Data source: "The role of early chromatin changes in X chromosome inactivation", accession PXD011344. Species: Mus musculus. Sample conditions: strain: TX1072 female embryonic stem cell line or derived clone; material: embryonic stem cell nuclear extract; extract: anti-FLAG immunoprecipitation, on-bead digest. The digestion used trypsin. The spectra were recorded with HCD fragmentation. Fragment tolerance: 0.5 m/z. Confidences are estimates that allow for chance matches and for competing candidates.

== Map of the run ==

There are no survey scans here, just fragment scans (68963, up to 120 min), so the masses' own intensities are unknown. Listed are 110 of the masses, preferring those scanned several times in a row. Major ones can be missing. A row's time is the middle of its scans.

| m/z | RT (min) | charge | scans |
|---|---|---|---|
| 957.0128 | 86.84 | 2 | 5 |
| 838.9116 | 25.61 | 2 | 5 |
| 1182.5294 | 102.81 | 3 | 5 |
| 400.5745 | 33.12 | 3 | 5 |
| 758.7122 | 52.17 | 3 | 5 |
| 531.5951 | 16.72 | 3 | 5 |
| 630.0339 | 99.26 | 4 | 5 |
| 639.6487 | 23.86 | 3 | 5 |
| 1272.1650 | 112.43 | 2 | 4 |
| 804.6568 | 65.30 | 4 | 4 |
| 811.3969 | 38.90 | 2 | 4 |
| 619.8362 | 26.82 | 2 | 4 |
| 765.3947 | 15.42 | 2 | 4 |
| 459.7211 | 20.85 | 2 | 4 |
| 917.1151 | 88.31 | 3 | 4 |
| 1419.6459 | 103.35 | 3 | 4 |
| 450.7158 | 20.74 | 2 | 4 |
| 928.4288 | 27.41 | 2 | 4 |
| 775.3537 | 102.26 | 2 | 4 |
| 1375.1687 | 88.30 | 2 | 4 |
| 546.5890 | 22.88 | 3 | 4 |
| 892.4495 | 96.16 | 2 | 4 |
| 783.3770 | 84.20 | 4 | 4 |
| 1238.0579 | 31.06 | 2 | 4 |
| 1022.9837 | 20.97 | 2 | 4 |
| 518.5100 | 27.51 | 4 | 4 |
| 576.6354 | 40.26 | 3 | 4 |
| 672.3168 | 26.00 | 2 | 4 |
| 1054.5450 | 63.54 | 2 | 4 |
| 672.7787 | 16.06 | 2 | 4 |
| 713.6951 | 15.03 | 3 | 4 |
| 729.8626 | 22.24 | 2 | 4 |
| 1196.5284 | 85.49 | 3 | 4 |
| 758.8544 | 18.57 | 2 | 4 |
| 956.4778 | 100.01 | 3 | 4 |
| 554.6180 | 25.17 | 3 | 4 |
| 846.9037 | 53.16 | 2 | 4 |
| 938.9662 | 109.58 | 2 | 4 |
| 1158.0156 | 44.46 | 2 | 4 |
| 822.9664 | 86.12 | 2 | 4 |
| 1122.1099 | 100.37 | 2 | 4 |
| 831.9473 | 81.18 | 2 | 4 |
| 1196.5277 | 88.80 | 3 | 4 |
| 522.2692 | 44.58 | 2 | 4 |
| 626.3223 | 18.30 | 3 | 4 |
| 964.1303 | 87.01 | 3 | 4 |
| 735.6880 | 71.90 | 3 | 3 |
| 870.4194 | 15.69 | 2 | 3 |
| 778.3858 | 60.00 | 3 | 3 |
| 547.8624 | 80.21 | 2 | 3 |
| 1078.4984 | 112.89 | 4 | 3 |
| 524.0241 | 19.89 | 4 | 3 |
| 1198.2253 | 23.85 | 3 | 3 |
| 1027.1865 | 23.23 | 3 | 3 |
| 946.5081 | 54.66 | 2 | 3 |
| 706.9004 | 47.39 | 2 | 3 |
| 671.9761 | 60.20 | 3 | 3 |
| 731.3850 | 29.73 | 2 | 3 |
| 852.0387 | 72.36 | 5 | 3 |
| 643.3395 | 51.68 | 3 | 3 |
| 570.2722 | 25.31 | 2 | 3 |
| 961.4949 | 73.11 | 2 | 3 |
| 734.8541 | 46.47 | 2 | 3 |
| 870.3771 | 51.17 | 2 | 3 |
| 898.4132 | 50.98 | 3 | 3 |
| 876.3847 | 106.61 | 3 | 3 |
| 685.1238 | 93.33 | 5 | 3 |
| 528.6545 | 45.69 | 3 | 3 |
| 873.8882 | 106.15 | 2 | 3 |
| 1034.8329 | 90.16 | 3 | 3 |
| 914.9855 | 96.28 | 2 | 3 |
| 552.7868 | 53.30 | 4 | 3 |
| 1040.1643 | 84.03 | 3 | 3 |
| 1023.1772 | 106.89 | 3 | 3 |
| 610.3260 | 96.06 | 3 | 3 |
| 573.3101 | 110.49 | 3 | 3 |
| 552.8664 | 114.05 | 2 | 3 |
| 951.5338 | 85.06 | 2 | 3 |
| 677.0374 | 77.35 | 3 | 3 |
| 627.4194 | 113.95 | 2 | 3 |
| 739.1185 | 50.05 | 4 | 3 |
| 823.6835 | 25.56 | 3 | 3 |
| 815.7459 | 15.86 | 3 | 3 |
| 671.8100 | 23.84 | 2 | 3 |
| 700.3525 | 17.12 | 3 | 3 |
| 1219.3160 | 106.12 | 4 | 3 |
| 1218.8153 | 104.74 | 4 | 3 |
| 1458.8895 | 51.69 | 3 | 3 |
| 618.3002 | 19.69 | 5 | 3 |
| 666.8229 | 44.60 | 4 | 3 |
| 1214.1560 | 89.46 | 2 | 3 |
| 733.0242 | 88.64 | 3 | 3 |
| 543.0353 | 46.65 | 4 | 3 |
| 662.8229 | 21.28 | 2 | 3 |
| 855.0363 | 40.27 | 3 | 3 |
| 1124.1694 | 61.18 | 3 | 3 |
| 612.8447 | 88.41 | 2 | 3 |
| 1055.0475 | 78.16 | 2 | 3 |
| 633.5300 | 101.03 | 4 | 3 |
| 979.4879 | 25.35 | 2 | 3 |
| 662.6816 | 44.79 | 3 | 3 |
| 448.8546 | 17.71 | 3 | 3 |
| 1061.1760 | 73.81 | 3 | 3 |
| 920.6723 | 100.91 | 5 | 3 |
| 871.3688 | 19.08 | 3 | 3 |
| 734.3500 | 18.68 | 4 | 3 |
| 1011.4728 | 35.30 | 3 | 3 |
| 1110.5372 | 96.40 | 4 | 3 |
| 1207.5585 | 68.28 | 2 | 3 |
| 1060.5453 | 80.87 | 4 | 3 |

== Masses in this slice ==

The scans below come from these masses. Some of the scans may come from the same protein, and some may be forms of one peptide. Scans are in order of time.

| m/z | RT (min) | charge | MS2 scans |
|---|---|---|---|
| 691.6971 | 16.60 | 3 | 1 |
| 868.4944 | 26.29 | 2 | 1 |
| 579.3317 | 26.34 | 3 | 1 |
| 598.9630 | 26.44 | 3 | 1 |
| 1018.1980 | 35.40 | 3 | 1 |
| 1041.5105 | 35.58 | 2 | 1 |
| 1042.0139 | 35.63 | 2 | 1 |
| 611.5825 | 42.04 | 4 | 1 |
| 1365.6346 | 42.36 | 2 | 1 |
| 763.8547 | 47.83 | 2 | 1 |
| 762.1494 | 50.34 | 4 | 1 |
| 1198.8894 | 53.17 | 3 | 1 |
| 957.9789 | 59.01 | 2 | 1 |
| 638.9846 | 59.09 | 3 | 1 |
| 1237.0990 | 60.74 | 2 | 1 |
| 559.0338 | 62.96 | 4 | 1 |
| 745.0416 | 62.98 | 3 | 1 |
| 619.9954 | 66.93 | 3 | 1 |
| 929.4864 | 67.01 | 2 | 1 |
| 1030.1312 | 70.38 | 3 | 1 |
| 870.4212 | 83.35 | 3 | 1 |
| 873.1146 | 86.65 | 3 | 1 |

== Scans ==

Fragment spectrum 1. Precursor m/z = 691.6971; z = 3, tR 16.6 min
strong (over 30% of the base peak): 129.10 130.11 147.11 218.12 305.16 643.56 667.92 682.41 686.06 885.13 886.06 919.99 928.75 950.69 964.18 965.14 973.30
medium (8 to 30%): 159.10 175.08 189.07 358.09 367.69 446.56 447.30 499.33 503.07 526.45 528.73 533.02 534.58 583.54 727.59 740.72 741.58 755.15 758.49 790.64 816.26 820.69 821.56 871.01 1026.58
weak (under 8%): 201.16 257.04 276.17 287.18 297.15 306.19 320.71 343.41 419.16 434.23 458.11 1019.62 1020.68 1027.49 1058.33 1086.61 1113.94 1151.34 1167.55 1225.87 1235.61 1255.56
Leading candidate: TSSTSRPASLPRVPAMESAK
Estimated probability: 0.90
Could also be: none
Annotated peaks: 129.10 [y1-H2O], 147.11 [y1], 189.07 [b2], 201.16 [y2-NH3], 218.12 [y2], 276.17 [b3], 287.18 [y3-H2O], 305.16 [y3], 434.23 [y4], 643.56 [y12++], 686.06 [precursor-H2O+++], 727.59 [y14++], 755.15 [b15++], 820.69 [b16++], 885.13 [b17++], 928.75 [b18++], 964.18 [b19++]

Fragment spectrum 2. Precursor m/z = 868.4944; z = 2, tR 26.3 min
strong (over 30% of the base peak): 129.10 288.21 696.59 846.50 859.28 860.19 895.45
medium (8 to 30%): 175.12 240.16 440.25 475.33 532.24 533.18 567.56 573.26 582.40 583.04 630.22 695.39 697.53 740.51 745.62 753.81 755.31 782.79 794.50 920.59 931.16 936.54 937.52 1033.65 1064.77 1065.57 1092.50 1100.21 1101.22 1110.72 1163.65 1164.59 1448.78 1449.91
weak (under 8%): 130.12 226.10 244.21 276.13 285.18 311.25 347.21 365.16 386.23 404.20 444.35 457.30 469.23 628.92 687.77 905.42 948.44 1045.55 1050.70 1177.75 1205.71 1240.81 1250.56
Leading candidate: TKDVEILHLRNELR
Estimated probability: 0.98
Could also be: none
Annotated peaks: 175.12 [y1], 288.21 [y2], 444.35 [b4], 573.26 [b5], 582.40 [y9++], 696.59 [y11++], 753.81 [y12++], 859.28 [precursor-H2O++], 920.59 [y7-NH3], 936.54 [b8], 1033.65 [y8-NH3], 1050.70 [y8], 1163.65 [y9], 1177.75 [a10], 1205.71 [b10], 1448.78 [b12], 1449.91 [b12 iso1]

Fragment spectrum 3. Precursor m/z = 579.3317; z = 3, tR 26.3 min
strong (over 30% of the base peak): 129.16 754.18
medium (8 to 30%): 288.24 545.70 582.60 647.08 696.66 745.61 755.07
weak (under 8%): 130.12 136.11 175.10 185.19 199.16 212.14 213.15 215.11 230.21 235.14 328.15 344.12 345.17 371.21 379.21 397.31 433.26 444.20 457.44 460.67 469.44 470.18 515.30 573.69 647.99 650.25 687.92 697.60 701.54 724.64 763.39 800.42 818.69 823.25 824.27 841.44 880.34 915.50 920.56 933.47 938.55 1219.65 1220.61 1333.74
Same neutral mass as scan 2, in a different charge state and at about the same time. Recurring here: that scan's b4, y1, y2, y9++, y11++ and y12++.
Leading candidate: TKDVEILHLRNELR
Estimated probability: 0.99
Could also be: none
Annotated peaks: 175.10 [y1], 212.14 [b2-H2O], 230.21 [b2], 288.24 [y2], 328.15 [b3-NH3], 345.17 [b3], 444.20 [b4], 469.44 [y7++], 545.70 [y13+++], 582.60 [y9++], 647.08 [y10++], 696.66 [y11++], 745.61 [y12-NH3++], 754.18 [y12++]

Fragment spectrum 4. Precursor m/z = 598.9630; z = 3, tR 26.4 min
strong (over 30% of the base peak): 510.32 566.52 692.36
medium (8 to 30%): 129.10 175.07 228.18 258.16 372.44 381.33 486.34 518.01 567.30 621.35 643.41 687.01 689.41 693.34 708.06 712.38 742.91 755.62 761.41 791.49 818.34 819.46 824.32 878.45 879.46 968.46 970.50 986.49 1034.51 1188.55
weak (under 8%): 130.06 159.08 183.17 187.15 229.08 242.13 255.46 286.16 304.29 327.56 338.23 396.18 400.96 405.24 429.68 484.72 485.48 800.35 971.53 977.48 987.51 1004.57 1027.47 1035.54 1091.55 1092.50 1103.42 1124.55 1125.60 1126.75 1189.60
Leading candidate: KGSSGNASEVSVACLTER
Estimated probability: 0.99
Could also be: none
Annotated peaks: 175.07 [y1], 286.16 [y2-H2O], 304.29 [y2], 396.18 [y7++], 405.24 [y3], 621.35 [y5], 687.01 [b15-H2O++], 689.41 [b8], 692.36 [y6], 693.34 [y6 iso1], 791.49 [y7], 800.35 [b9-H2O], 818.34 [b9], 819.46 [b9 iso1], 878.45 [y8], 879.46 [y8 iso1], 977.48 [y9], 986.49 [b11-H2O], 987.51 [b11-H2O iso1], 1004.57 [b11], 1103.42 [b12]

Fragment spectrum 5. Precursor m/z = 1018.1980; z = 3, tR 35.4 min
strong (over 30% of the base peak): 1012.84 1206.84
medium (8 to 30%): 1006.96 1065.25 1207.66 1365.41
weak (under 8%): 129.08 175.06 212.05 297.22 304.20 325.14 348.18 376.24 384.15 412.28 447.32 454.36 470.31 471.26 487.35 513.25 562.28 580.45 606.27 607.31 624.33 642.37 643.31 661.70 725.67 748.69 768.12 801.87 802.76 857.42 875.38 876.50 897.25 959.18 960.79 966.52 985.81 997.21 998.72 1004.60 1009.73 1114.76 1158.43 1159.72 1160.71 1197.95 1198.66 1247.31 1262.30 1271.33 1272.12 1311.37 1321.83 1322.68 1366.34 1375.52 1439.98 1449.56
Leading candidate: none found

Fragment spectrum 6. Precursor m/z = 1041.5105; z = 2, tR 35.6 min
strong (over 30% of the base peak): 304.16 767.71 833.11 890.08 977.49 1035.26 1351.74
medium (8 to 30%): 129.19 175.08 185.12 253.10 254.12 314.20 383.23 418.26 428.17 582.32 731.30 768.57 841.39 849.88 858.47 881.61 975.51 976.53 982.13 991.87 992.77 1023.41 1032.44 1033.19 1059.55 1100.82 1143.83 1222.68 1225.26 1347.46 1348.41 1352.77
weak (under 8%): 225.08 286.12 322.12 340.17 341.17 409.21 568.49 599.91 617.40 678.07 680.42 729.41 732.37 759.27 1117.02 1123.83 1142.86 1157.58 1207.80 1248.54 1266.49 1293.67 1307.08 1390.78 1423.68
Leading candidate: RIIAQFSKDYEPTDNPST
Estimated probability: 0.99
Could also be: none
Annotated peaks: 129.19 [a1], 253.10 [b2-NH3], 286.12 [y3-H2O], 304.16 [y3], 383.23 [b3], 418.26 [y4], 582.32 [b5], 729.41 [b6], 731.30 [y7], 732.37 [y7 iso1], 833.11 [b14++], 841.39 [y15-H2O++], 890.08 [b15++], 982.13 [b17++], 1023.41 [y9], 1032.44 [precursor-H2O++], 1059.55 [b9], 1222.68 [b10], 1248.54 [y11-H2O], 1266.49 [y11], 1351.74 [b11], 1352.77 [b11 iso1]

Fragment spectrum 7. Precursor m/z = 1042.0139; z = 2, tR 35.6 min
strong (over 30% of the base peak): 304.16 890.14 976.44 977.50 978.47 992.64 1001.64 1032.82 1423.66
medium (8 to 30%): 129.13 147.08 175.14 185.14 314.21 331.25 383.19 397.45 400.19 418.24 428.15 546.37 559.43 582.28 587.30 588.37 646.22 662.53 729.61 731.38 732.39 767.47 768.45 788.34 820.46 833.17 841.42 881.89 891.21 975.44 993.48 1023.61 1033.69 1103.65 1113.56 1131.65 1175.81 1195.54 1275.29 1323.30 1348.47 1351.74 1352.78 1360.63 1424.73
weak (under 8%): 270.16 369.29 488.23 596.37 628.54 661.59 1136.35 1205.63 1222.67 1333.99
Leading candidate: RIIAQFSKDYEPTDNPST isolated at M+1
Estimated probability: 0.99
Could also be: none
Annotated peaks: 129.13 [a1], 270.16 [b2], 304.16 [y3], 383.19 [b3], 400.19 [y4-H2O], 418.24 [y4], 582.28 [b5], 729.61 [b6], 731.38 [y7], 732.39 [y7 iso1], 833.17 [b14++], 890.14 [b15++], 1023.61 [y9], 1032.82 [precursor-H2O++], 1205.63 [b10-NH3], 1222.67 [b10], 1351.74 [b11], 1352.78 [b11 iso1]

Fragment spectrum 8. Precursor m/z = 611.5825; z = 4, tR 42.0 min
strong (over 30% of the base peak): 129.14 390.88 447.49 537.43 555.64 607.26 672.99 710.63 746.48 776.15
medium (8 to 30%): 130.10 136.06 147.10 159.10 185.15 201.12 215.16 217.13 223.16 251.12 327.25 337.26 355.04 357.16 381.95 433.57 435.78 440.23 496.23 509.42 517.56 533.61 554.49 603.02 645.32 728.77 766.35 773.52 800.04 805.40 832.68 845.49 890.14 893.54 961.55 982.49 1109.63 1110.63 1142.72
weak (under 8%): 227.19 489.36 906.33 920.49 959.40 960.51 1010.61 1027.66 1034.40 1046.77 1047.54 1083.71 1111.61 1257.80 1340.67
Leading candidate: RVAPLKDLPINDEHVTAGPSWK
Estimated probability: 0.99
Could also be: none
Annotated peaks: 129.14 [a1 or y1-H2O], 147.10 [y1], 159.10 [imm(W)], 327.25 [b3], 390.88 [b7++], 447.49 [b8++], 496.23 [b9++], 509.42 [a5], 517.56 [y4 or y14+++], 537.43 [b5], 555.64 [y15+++], 607.26 [precursor-H2O++++], 645.32 [y6], 746.48 [y7], 776.15 [y14++], 800.04 [b14++], 832.68 [y15++], 845.49 [y8], 890.14 [y16++], 893.54 [b8], 982.49 [y9], 1010.61 [y18++], 1340.67 [y12]

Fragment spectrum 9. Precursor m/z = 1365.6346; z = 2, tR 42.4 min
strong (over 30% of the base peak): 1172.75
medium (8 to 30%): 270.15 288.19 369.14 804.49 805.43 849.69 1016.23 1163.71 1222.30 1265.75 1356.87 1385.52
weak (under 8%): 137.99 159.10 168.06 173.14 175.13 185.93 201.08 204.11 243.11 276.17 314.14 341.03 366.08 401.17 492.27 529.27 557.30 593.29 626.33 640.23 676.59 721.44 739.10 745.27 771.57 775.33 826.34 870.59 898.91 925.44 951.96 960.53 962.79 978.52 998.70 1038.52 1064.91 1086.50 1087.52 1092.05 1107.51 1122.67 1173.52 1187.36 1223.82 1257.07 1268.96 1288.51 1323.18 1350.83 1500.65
Leading candidate: SLSVPTDSGVTSVDYDEEQKTSETR
Estimated probability: 0.99
Could also be: none
Annotated peaks: 173.14 [a2], 175.13 [y1], 201.08 [b2], 270.15 [b3-H2O], 276.17 [y2], 288.19 [b3], 369.14 [b4-H2O], 492.27 [y4], 557.30 [a6], 593.29 [y5], 721.44 [y6], 826.34 [b9-H2O], 849.69 [y7], 925.44 [b10-H2O], 960.53 [y8-H2O], 978.52 [y8], 1016.23 [y18++], 1107.51 [y9], 1163.71 [b22++ or y21-H2O++], 1172.75 [y21++], 1222.30 [y22++ or y10], 1265.75 [y23++], 1356.87 [precursor-H2O++], 1385.52 [y11], 1500.65 [y12]

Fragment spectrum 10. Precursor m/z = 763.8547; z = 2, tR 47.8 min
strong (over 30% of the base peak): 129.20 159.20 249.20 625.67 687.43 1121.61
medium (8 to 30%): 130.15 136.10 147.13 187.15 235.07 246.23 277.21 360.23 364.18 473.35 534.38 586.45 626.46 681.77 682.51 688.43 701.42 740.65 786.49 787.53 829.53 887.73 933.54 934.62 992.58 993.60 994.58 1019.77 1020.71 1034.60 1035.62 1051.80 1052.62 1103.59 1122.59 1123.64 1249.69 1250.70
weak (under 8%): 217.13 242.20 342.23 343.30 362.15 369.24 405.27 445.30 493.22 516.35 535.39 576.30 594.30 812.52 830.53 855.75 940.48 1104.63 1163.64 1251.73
Leading candidate: MCEETFVPSQSLR
Estimated probability: 0.99
Could also be: none
Annotated peaks: 217.13 [b2-H2O], 235.07 [b2], 364.18 [b3], 493.22 [b4], 576.30 [b5-H2O], 594.30 [b5], 687.43 [y6], 688.43 [y6 iso1], 786.49 [y7], 787.53 [y7 iso1], 933.54 [y8], 934.62 [y8 iso1], 1034.60 [y9], 1035.62 [y9 iso1], 1163.64 [y10]

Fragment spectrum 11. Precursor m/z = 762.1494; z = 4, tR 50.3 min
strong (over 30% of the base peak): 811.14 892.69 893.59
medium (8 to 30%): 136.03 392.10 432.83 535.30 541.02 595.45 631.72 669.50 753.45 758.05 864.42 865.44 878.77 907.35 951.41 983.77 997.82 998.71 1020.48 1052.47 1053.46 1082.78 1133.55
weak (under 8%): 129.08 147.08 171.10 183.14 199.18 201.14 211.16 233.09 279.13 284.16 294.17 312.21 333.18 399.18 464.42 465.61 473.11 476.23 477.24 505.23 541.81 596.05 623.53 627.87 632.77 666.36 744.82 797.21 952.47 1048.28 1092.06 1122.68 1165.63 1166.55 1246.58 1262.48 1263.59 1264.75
Leading candidate: RPPSLVHRPPSLPGEYPLTSPTMAMASR
Estimated probability: 0.90
Could also be: none
Annotated peaks: 129.08 [a1], 136.03 [imm(Y)], 432.83 [y8++], 464.42 [y4], 476.23 [y9++], 535.30 [y5], 541.02 [b15+++], 595.45 [b16+++], 631.72 [y12++], 666.36 [y6], 669.50 [b12++], 758.05 [precursor-H2O++++], 811.14 [b15++], 864.42 [y8], 865.44 [y8 iso1], 892.69 [b16++], 951.41 [y9], 952.47 [y9 iso1], 997.82 [b18++], 1048.28 [b19++], 1052.47 [y10], 1053.46 [y10 iso1], 1082.78 [b20-H2O++], 1165.63 [y11], 1166.55 [y11 iso1], 1262.48 [y12]

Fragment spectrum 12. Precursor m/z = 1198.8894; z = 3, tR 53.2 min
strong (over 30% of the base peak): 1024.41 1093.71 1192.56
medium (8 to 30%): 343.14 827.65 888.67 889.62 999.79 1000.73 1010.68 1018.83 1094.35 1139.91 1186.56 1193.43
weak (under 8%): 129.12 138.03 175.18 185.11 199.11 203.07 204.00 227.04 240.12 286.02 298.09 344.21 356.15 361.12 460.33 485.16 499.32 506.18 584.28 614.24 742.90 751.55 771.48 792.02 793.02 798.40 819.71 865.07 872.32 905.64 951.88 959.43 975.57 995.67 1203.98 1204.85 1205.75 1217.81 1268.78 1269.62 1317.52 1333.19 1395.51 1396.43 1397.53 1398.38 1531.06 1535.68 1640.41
Leading candidate: TTIPEEEEEEEEEPIGVAVEEERFHQQGAPR isolated at M+1
Estimated probability: 0.90
Could also be: none
Annotated peaks: 185.11 [b2-H2O], 203.07 [b2], 298.09 [b3-H2O], 343.14 [y3], 827.65 [y14++], 905.64 [y16++], 1010.68 [y18++], 1093.71 [y28+++], 1139.91 [y20++], 1192.56 [precursor-H2O+++], 1203.98 [y21++], 1268.78 [y22++], 1333.19 [y23++]

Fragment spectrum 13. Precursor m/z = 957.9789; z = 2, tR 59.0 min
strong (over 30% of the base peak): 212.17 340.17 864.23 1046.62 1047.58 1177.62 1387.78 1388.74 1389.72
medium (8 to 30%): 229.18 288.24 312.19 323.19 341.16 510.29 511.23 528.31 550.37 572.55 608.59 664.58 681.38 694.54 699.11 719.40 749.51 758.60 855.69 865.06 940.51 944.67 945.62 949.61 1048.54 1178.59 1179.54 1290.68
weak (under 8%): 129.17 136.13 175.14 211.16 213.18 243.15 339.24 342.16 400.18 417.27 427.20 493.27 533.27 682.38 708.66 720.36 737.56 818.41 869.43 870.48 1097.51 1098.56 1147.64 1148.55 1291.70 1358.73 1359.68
Leading candidate: TSPNQPIMPMVTQSDLR
Estimated probability: 0.99
Could also be: none
Annotated peaks: 175.14 [y1], 288.24 [y2], 400.18 [b4], 510.29 [b5-H2O], 511.23 [b5-NH3], 528.31 [b5], 694.54 [y12++], 719.40 [y6], 749.51 [y13-H2O++], 758.60 [y13++], 818.41 [y7], 864.23 [y15++], 869.43 [b8], 1046.62 [y9], 1047.58 [y9 iso1], 1097.51 [b10], 1177.62 [y10], 1290.68 [y11], 1291.70 [y11 iso1], 1387.78 [y12], 1388.74 [y12 iso1]

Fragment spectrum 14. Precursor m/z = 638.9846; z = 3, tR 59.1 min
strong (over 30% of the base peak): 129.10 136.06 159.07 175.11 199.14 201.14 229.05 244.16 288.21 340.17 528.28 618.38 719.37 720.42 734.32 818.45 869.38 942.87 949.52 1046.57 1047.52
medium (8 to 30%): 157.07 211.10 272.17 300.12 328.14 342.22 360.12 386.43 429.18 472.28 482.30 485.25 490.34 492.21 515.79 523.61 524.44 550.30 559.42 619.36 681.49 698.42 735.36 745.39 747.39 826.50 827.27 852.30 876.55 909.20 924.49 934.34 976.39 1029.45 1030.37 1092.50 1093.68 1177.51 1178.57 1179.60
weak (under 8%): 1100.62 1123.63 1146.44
Same neutral mass as scan 13, at another charge and at about the same time. Shared peaks include that scan's b5, b8, y1, y2, y6, y7, y9 and y10.
Leading candidate: TSPNQPIMPMVTQSDLR
Estimated probability: 0.99
Could also be: none
Annotated peaks: 157.07 [y1-H2O], 175.11 [y1], 288.21 [y2], 472.28 [y4-H2O], 490.34 [y4], 528.28 [b5], 618.38 [y5], 619.36 [y5 iso1], 719.37 [y6], 720.42 [y6 iso1], 818.45 [y7], 869.38 [b8], 949.52 [y8], 1046.57 [y9], 1047.52 [y9 iso1], 1177.51 [y10], 1178.57 [y10 iso1]

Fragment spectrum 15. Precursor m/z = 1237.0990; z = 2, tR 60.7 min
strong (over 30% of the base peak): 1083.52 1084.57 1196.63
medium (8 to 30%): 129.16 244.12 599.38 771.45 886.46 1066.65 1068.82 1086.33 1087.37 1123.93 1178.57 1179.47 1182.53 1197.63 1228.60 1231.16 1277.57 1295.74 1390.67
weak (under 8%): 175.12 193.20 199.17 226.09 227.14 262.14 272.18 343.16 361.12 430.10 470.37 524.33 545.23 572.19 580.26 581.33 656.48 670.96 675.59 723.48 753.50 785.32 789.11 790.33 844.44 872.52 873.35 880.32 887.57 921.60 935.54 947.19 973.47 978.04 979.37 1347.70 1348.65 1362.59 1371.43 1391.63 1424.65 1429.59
Leading candidate: IIDKEGDDYEVLPNSNFYVSR
Estimated probability: 0.99
Could also be: none
Annotated peaks: 175.12 [y1], 199.17 [a2], 244.12 [y2-H2O], 262.14 [y2], 343.16 [y3-H2O], 361.12 [y3], 470.37 [b4], 524.33 [y4], 581.33 [b5-H2O], 599.38 [b5], 656.48 [b6], 753.50 [b7-H2O], 771.45 [b7], 785.32 [y6], 872.52 [y7], 886.46 [b8], 887.57 [b8 iso1], 1066.65 [y18++], 1083.52 [y9], 1084.57 [y9 iso1], 1123.93 [y19++], 1178.57 [b10], 1179.47 [b10 iso1], 1196.63 [y10], 1197.63 [y10 iso1], 1277.57 [b11], 1295.74 [y11], 1390.67 [b12], 1391.63 [b12 iso1], 1424.65 [y12]

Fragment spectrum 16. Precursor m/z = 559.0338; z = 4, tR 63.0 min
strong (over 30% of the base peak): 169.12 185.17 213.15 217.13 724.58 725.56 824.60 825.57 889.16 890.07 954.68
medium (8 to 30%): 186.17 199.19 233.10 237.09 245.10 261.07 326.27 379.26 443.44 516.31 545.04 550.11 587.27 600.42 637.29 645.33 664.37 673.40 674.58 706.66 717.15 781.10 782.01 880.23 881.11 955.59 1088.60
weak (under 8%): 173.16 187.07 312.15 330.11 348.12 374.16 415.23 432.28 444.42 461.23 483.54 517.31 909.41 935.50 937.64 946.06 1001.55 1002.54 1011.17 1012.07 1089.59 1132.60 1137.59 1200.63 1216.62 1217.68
Leading candidate: VILMESLCQQSDKLEHFGR
Estimated probability: 0.99
Could also be: none
Annotated peaks: 185.17 [a2], 213.15 [b2], 326.27 [b3], 379.26 [y3], 483.54 [y12+++], 516.31 [y4], 517.31 [y4 iso1], 545.04 [y9++], 550.11 [y14+++], 645.33 [y5], 673.40 [b6], 674.58 [b12++ or y17+++], 724.58 [y12++], 781.10 [y13++], 824.60 [y14++], 889.16 [y15++], 954.68 [y16++], 1088.60 [y9], 1089.59 [y9 iso1], 1216.62 [y10]

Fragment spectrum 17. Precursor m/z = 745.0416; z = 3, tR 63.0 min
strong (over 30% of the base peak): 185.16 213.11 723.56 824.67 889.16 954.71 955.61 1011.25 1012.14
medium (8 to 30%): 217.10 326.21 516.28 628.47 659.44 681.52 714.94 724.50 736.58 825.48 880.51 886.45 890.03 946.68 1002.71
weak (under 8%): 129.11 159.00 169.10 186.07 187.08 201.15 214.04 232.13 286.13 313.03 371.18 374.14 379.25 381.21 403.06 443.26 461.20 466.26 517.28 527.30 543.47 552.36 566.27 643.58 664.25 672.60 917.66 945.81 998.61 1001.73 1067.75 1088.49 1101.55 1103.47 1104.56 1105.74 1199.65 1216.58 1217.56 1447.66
Same neutral mass as scan 16, at another charge and at about the same time. The peaks in common include scan 16's b3, y3, y4, y9, y10, y14++, y15++ and y16++.
Leading candidate: VILMESLCQQSDKLEHFGR
Estimated probability: 0.99
Could also be: none
Annotated peaks: 185.16 [a2], 213.11 [b2], 232.13 [y2], 326.21 [b3], 379.25 [y3], 516.28 [y4], 517.28 [y4 iso1], 824.67 [y14++], 886.45 [y7], 889.16 [y15++], 954.71 [y16++], 1002.71 [y17-NH3++], 1011.25 [y17++], 1067.75 [y18++], 1088.49 [y9], 1216.58 [y10], 1217.56 [y10 iso1], 1447.66 [y12]

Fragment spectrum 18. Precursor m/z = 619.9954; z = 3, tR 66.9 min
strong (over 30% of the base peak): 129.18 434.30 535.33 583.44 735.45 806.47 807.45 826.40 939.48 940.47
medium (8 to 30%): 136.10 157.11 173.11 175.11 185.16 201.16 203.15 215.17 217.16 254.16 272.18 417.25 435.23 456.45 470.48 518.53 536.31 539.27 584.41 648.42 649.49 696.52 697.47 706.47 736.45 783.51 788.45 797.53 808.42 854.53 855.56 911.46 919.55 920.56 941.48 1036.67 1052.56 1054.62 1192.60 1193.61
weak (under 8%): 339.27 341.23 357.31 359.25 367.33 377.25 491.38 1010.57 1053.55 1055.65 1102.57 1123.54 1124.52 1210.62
Leading candidate: GVMISHSNIIASITGMAR
Estimated probability: 0.99
Could also be: none
Annotated peaks: 129.18 [a2], 157.11 [b2], 175.11 [y1], 359.25 [y3-H2O], 377.25 [y3], 417.25 [y4-NH3], 434.30 [y4], 435.23 [y4 iso1], 470.48 [b9++], 535.33 [y5], 536.31 [y5 iso1], 648.42 [y6], 649.49 [y6 iso1], 735.45 [y7], 736.45 [y7 iso1], 788.45 [y8-H2O], 806.47 [y8], 807.45 [y8 iso1], 826.40 [b8], 919.55 [y9], 920.56 [y9 iso1], 939.48 [b9], 940.47 [b9 iso1], 1052.56 [b10], 1053.55 [b10 iso1], 1123.54 [b11], 1124.52 [b11 iso1], 1210.62 [b12]

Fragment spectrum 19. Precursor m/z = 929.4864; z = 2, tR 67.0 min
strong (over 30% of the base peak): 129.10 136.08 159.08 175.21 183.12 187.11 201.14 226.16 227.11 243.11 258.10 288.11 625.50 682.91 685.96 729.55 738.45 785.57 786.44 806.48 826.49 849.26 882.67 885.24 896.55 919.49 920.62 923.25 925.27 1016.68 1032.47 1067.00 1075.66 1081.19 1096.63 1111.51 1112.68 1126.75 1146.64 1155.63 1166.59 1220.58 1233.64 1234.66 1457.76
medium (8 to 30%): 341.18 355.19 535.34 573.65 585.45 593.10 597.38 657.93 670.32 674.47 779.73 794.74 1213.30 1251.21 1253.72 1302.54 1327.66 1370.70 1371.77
The same neutral mass as scan 18, at another charge and at about the same time. Shared peaks include scan 18's b8, y1, y5, y8 and y9.
Leading candidate: GVMISHSNIIASITGMAR
Estimated probability: 0.99
Could also be: none
Annotated peaks: 129.10 [a2], 175.21 [y1], 288.11 [b3], 535.34 [y5], 573.65 [y11++], 597.38 [a6], 685.96 [y13++], 729.55 [y14++], 806.48 [y8], 826.49 [b8], 919.49 [y9], 920.62 [precursor-H2O++], 1032.47 [y10], 1146.64 [y11], 1233.64 [y12], 1234.66 [y12 iso1], 1370.70 [y13], 1371.77 [y13 iso1], 1457.76 [y14]

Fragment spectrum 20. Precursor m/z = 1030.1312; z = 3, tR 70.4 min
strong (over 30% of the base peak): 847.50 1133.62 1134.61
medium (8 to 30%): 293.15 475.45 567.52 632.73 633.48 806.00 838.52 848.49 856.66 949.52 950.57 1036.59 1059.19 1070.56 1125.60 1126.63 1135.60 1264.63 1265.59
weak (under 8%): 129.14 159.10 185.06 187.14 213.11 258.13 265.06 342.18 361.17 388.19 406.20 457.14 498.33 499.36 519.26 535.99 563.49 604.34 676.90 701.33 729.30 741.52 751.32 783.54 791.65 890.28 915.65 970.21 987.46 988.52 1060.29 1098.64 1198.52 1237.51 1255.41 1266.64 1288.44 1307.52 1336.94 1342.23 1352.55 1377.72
Leading candidate: EYLAECRDQEDEETIMPSPTFSELQK
Estimated probability: 0.99
Could also be: none
Annotated peaks: 129.14 [y1-H2O], 258.13 [y2-NH3], 265.06 [a2], 293.15 [b2], 406.20 [b3], 475.45 [y8++], 567.52 [y10++], 604.34 [y5], 632.73 [y11++], 676.90 [b11++], 741.52 [b12++], 751.32 [y6], 806.00 [b13++], 847.50 [b14-H2O++ or b7-H2O], 856.66 [b14++], 949.52 [y8], 950.57 [y8 iso1], 1036.59 [y9], 1070.56 [b18++], 1133.62 [y10], 1134.61 [y10 iso1], 1237.51 [b10], 1264.63 [y11], 1265.59 [y11 iso1], 1352.55 [b11], 1377.72 [y12]

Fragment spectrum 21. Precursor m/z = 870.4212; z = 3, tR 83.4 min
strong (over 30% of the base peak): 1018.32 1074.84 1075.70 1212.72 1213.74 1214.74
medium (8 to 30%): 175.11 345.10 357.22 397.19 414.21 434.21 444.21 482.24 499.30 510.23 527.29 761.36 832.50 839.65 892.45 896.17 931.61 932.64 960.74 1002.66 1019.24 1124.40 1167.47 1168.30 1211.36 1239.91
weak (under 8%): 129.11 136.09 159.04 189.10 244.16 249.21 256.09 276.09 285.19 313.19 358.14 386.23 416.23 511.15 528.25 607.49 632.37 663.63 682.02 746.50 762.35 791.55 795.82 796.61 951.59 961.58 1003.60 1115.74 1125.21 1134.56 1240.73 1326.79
Leading candidate: MGSSVIDEISVEEVNKMESQLER
Estimated probability: 0.99
Could also be: none
Annotated peaks: 175.11 [y1], 189.10 [b2], 276.09 [b3], 345.10 [b4-H2O], 434.21 [a5], 444.21 [b5-H2O], 527.29 [y4-H2O], 632.37 [y5], 682.02 [y11++], 746.50 [y12++], 761.36 [y6], 839.65 [y14++], 892.45 [y7], 896.17 [y15++], 951.59 [y16-H2O++], 960.74 [y16++], 1002.66 [y8-H2O], 1003.60 [y8-H2O iso1], 1018.32 [y17++], 1074.84 [y18++], 1124.40 [y19++], 1134.56 [y9], 1167.47 [y20++], 1211.36 [y21++], 1239.91 [y22++]

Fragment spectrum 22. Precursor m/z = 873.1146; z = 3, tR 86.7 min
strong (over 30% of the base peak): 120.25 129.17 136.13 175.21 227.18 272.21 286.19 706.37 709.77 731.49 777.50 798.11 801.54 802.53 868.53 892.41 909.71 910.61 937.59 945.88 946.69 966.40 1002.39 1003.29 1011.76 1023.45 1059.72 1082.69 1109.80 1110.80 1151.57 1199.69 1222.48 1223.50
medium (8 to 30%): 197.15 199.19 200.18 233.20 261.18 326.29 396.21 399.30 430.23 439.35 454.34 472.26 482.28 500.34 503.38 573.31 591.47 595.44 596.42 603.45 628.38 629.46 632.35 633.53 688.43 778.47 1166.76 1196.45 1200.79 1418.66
Leading candidate: KPSVLYLPLTSPVAQMDACMAEPR
Estimated probability: 0.99
Could also be: none
Annotated peaks: 136.13 [imm(Y)], 175.21 [y1], 272.21 [y2], 454.34 [y4-H2O], 472.26 [y4], 603.45 [y5], 688.43 [b6], 706.37 [y6], 709.77 [y13++], 777.50 [y7], 798.11 [b15++], 801.54 [b7], 802.53 [b7 iso1], 892.41 [y8], 1011.76 [b9], 1023.45 [y9], 1151.57 [y10], 1196.45 [y22++], 1199.69 [b11], 1200.79 [b11 iso1], 1222.48 [y11], 1223.50 [y11 iso1], 1418.66 [y13]

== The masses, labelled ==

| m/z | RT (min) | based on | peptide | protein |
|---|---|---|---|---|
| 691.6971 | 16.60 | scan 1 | TSSTSRPASLPRVPAMESAK | Specc1l |
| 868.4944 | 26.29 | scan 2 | TKDVEILHLRNELR | Specc1l |
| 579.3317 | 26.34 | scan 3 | TKDVEILHLRNELR | Specc1l |
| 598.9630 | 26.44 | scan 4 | KGSSGNASEVSVACLTER | Specc1l |
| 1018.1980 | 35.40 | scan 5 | no label | - |
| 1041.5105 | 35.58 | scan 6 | RIIAQFSKDYEPTDNPST | Nhsl2 |
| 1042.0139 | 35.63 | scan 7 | RIIAQFSKDYEPTDNPST isolated at M+1 | Nhsl2 |
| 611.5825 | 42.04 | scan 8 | RVAPLKDLPINDEHVTAGPSWK | Ccna2 |
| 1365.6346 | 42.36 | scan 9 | SLSVPTDSGVTSVDYDEEQKTSETR | Nhsl2 |
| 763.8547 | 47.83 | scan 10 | MCEETFVPSQSLR | Peg3 |
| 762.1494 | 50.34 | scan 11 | RPPSLVHRPPSLPGEYPLTSPTMAMASR | Nhsl2 |
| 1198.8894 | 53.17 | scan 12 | TTIPEEEEEEEEEPIGVAVEEERFHQQGAPR isolated at M+1 | Lmnb1 |
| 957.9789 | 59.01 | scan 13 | TSPNQPIMPMVTQSDLR | Nhsl2 |
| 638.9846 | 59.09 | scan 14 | TSPNQPIMPMVTQSDLR | Nhsl2 |
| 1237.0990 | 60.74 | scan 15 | IIDKEGDDYEVLPNSNFYVSR | Smc4 |
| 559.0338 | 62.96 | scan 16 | VILMESLCQQSDKLEHFGR | Specc1l |
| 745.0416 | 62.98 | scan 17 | VILMESLCQQSDKLEHFGR | Specc1l |
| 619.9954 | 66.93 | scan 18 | GVMISHSNIIASITGMAR | Acsl3 |
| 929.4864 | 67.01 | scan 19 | GVMISHSNIIASITGMAR | Acsl3 |
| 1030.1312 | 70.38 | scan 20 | EYLAECRDQEDEETIMPSPTFSELQK | Peg3 |
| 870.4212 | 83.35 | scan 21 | MGSSVIDEISVEEVNKMESQLER | Smc4 |
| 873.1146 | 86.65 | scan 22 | KPSVLYLPLTSPVAQMDACMAEPR | Nhsl2 |

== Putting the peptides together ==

- Scans 1, 2, 3, 4, 16 and 17: 4 peptides of Cytospin-A (Specc1l, Q2KN98). These scans cover residues 194-207, 383-400, 444-462 and 921-940 of its 1118 residues.
- Scans 6, 7, 9, 11, 13, 14 and 22: 5 peptides of NHS-like protein 2 (Nhsl2, B1AXH1). These scans cover residues 497-521, 812-828, 879-906, 1001-1024 and 1202-1219 of its 1219 residues.
- Scans 10 and 20: 2 peptides of Paternally-expressed gene 3 protein (Peg3, Q3URU2). These scans cover residues 403-428 and 554-566 of its 1571 residues.
- Scans 15 and 21: 2 peptides of Structural maintenance of chromosomes protein 4 (Smc4, Q8CG47). These scans cover residues 165-185 and 761-783 of its 1286 residues.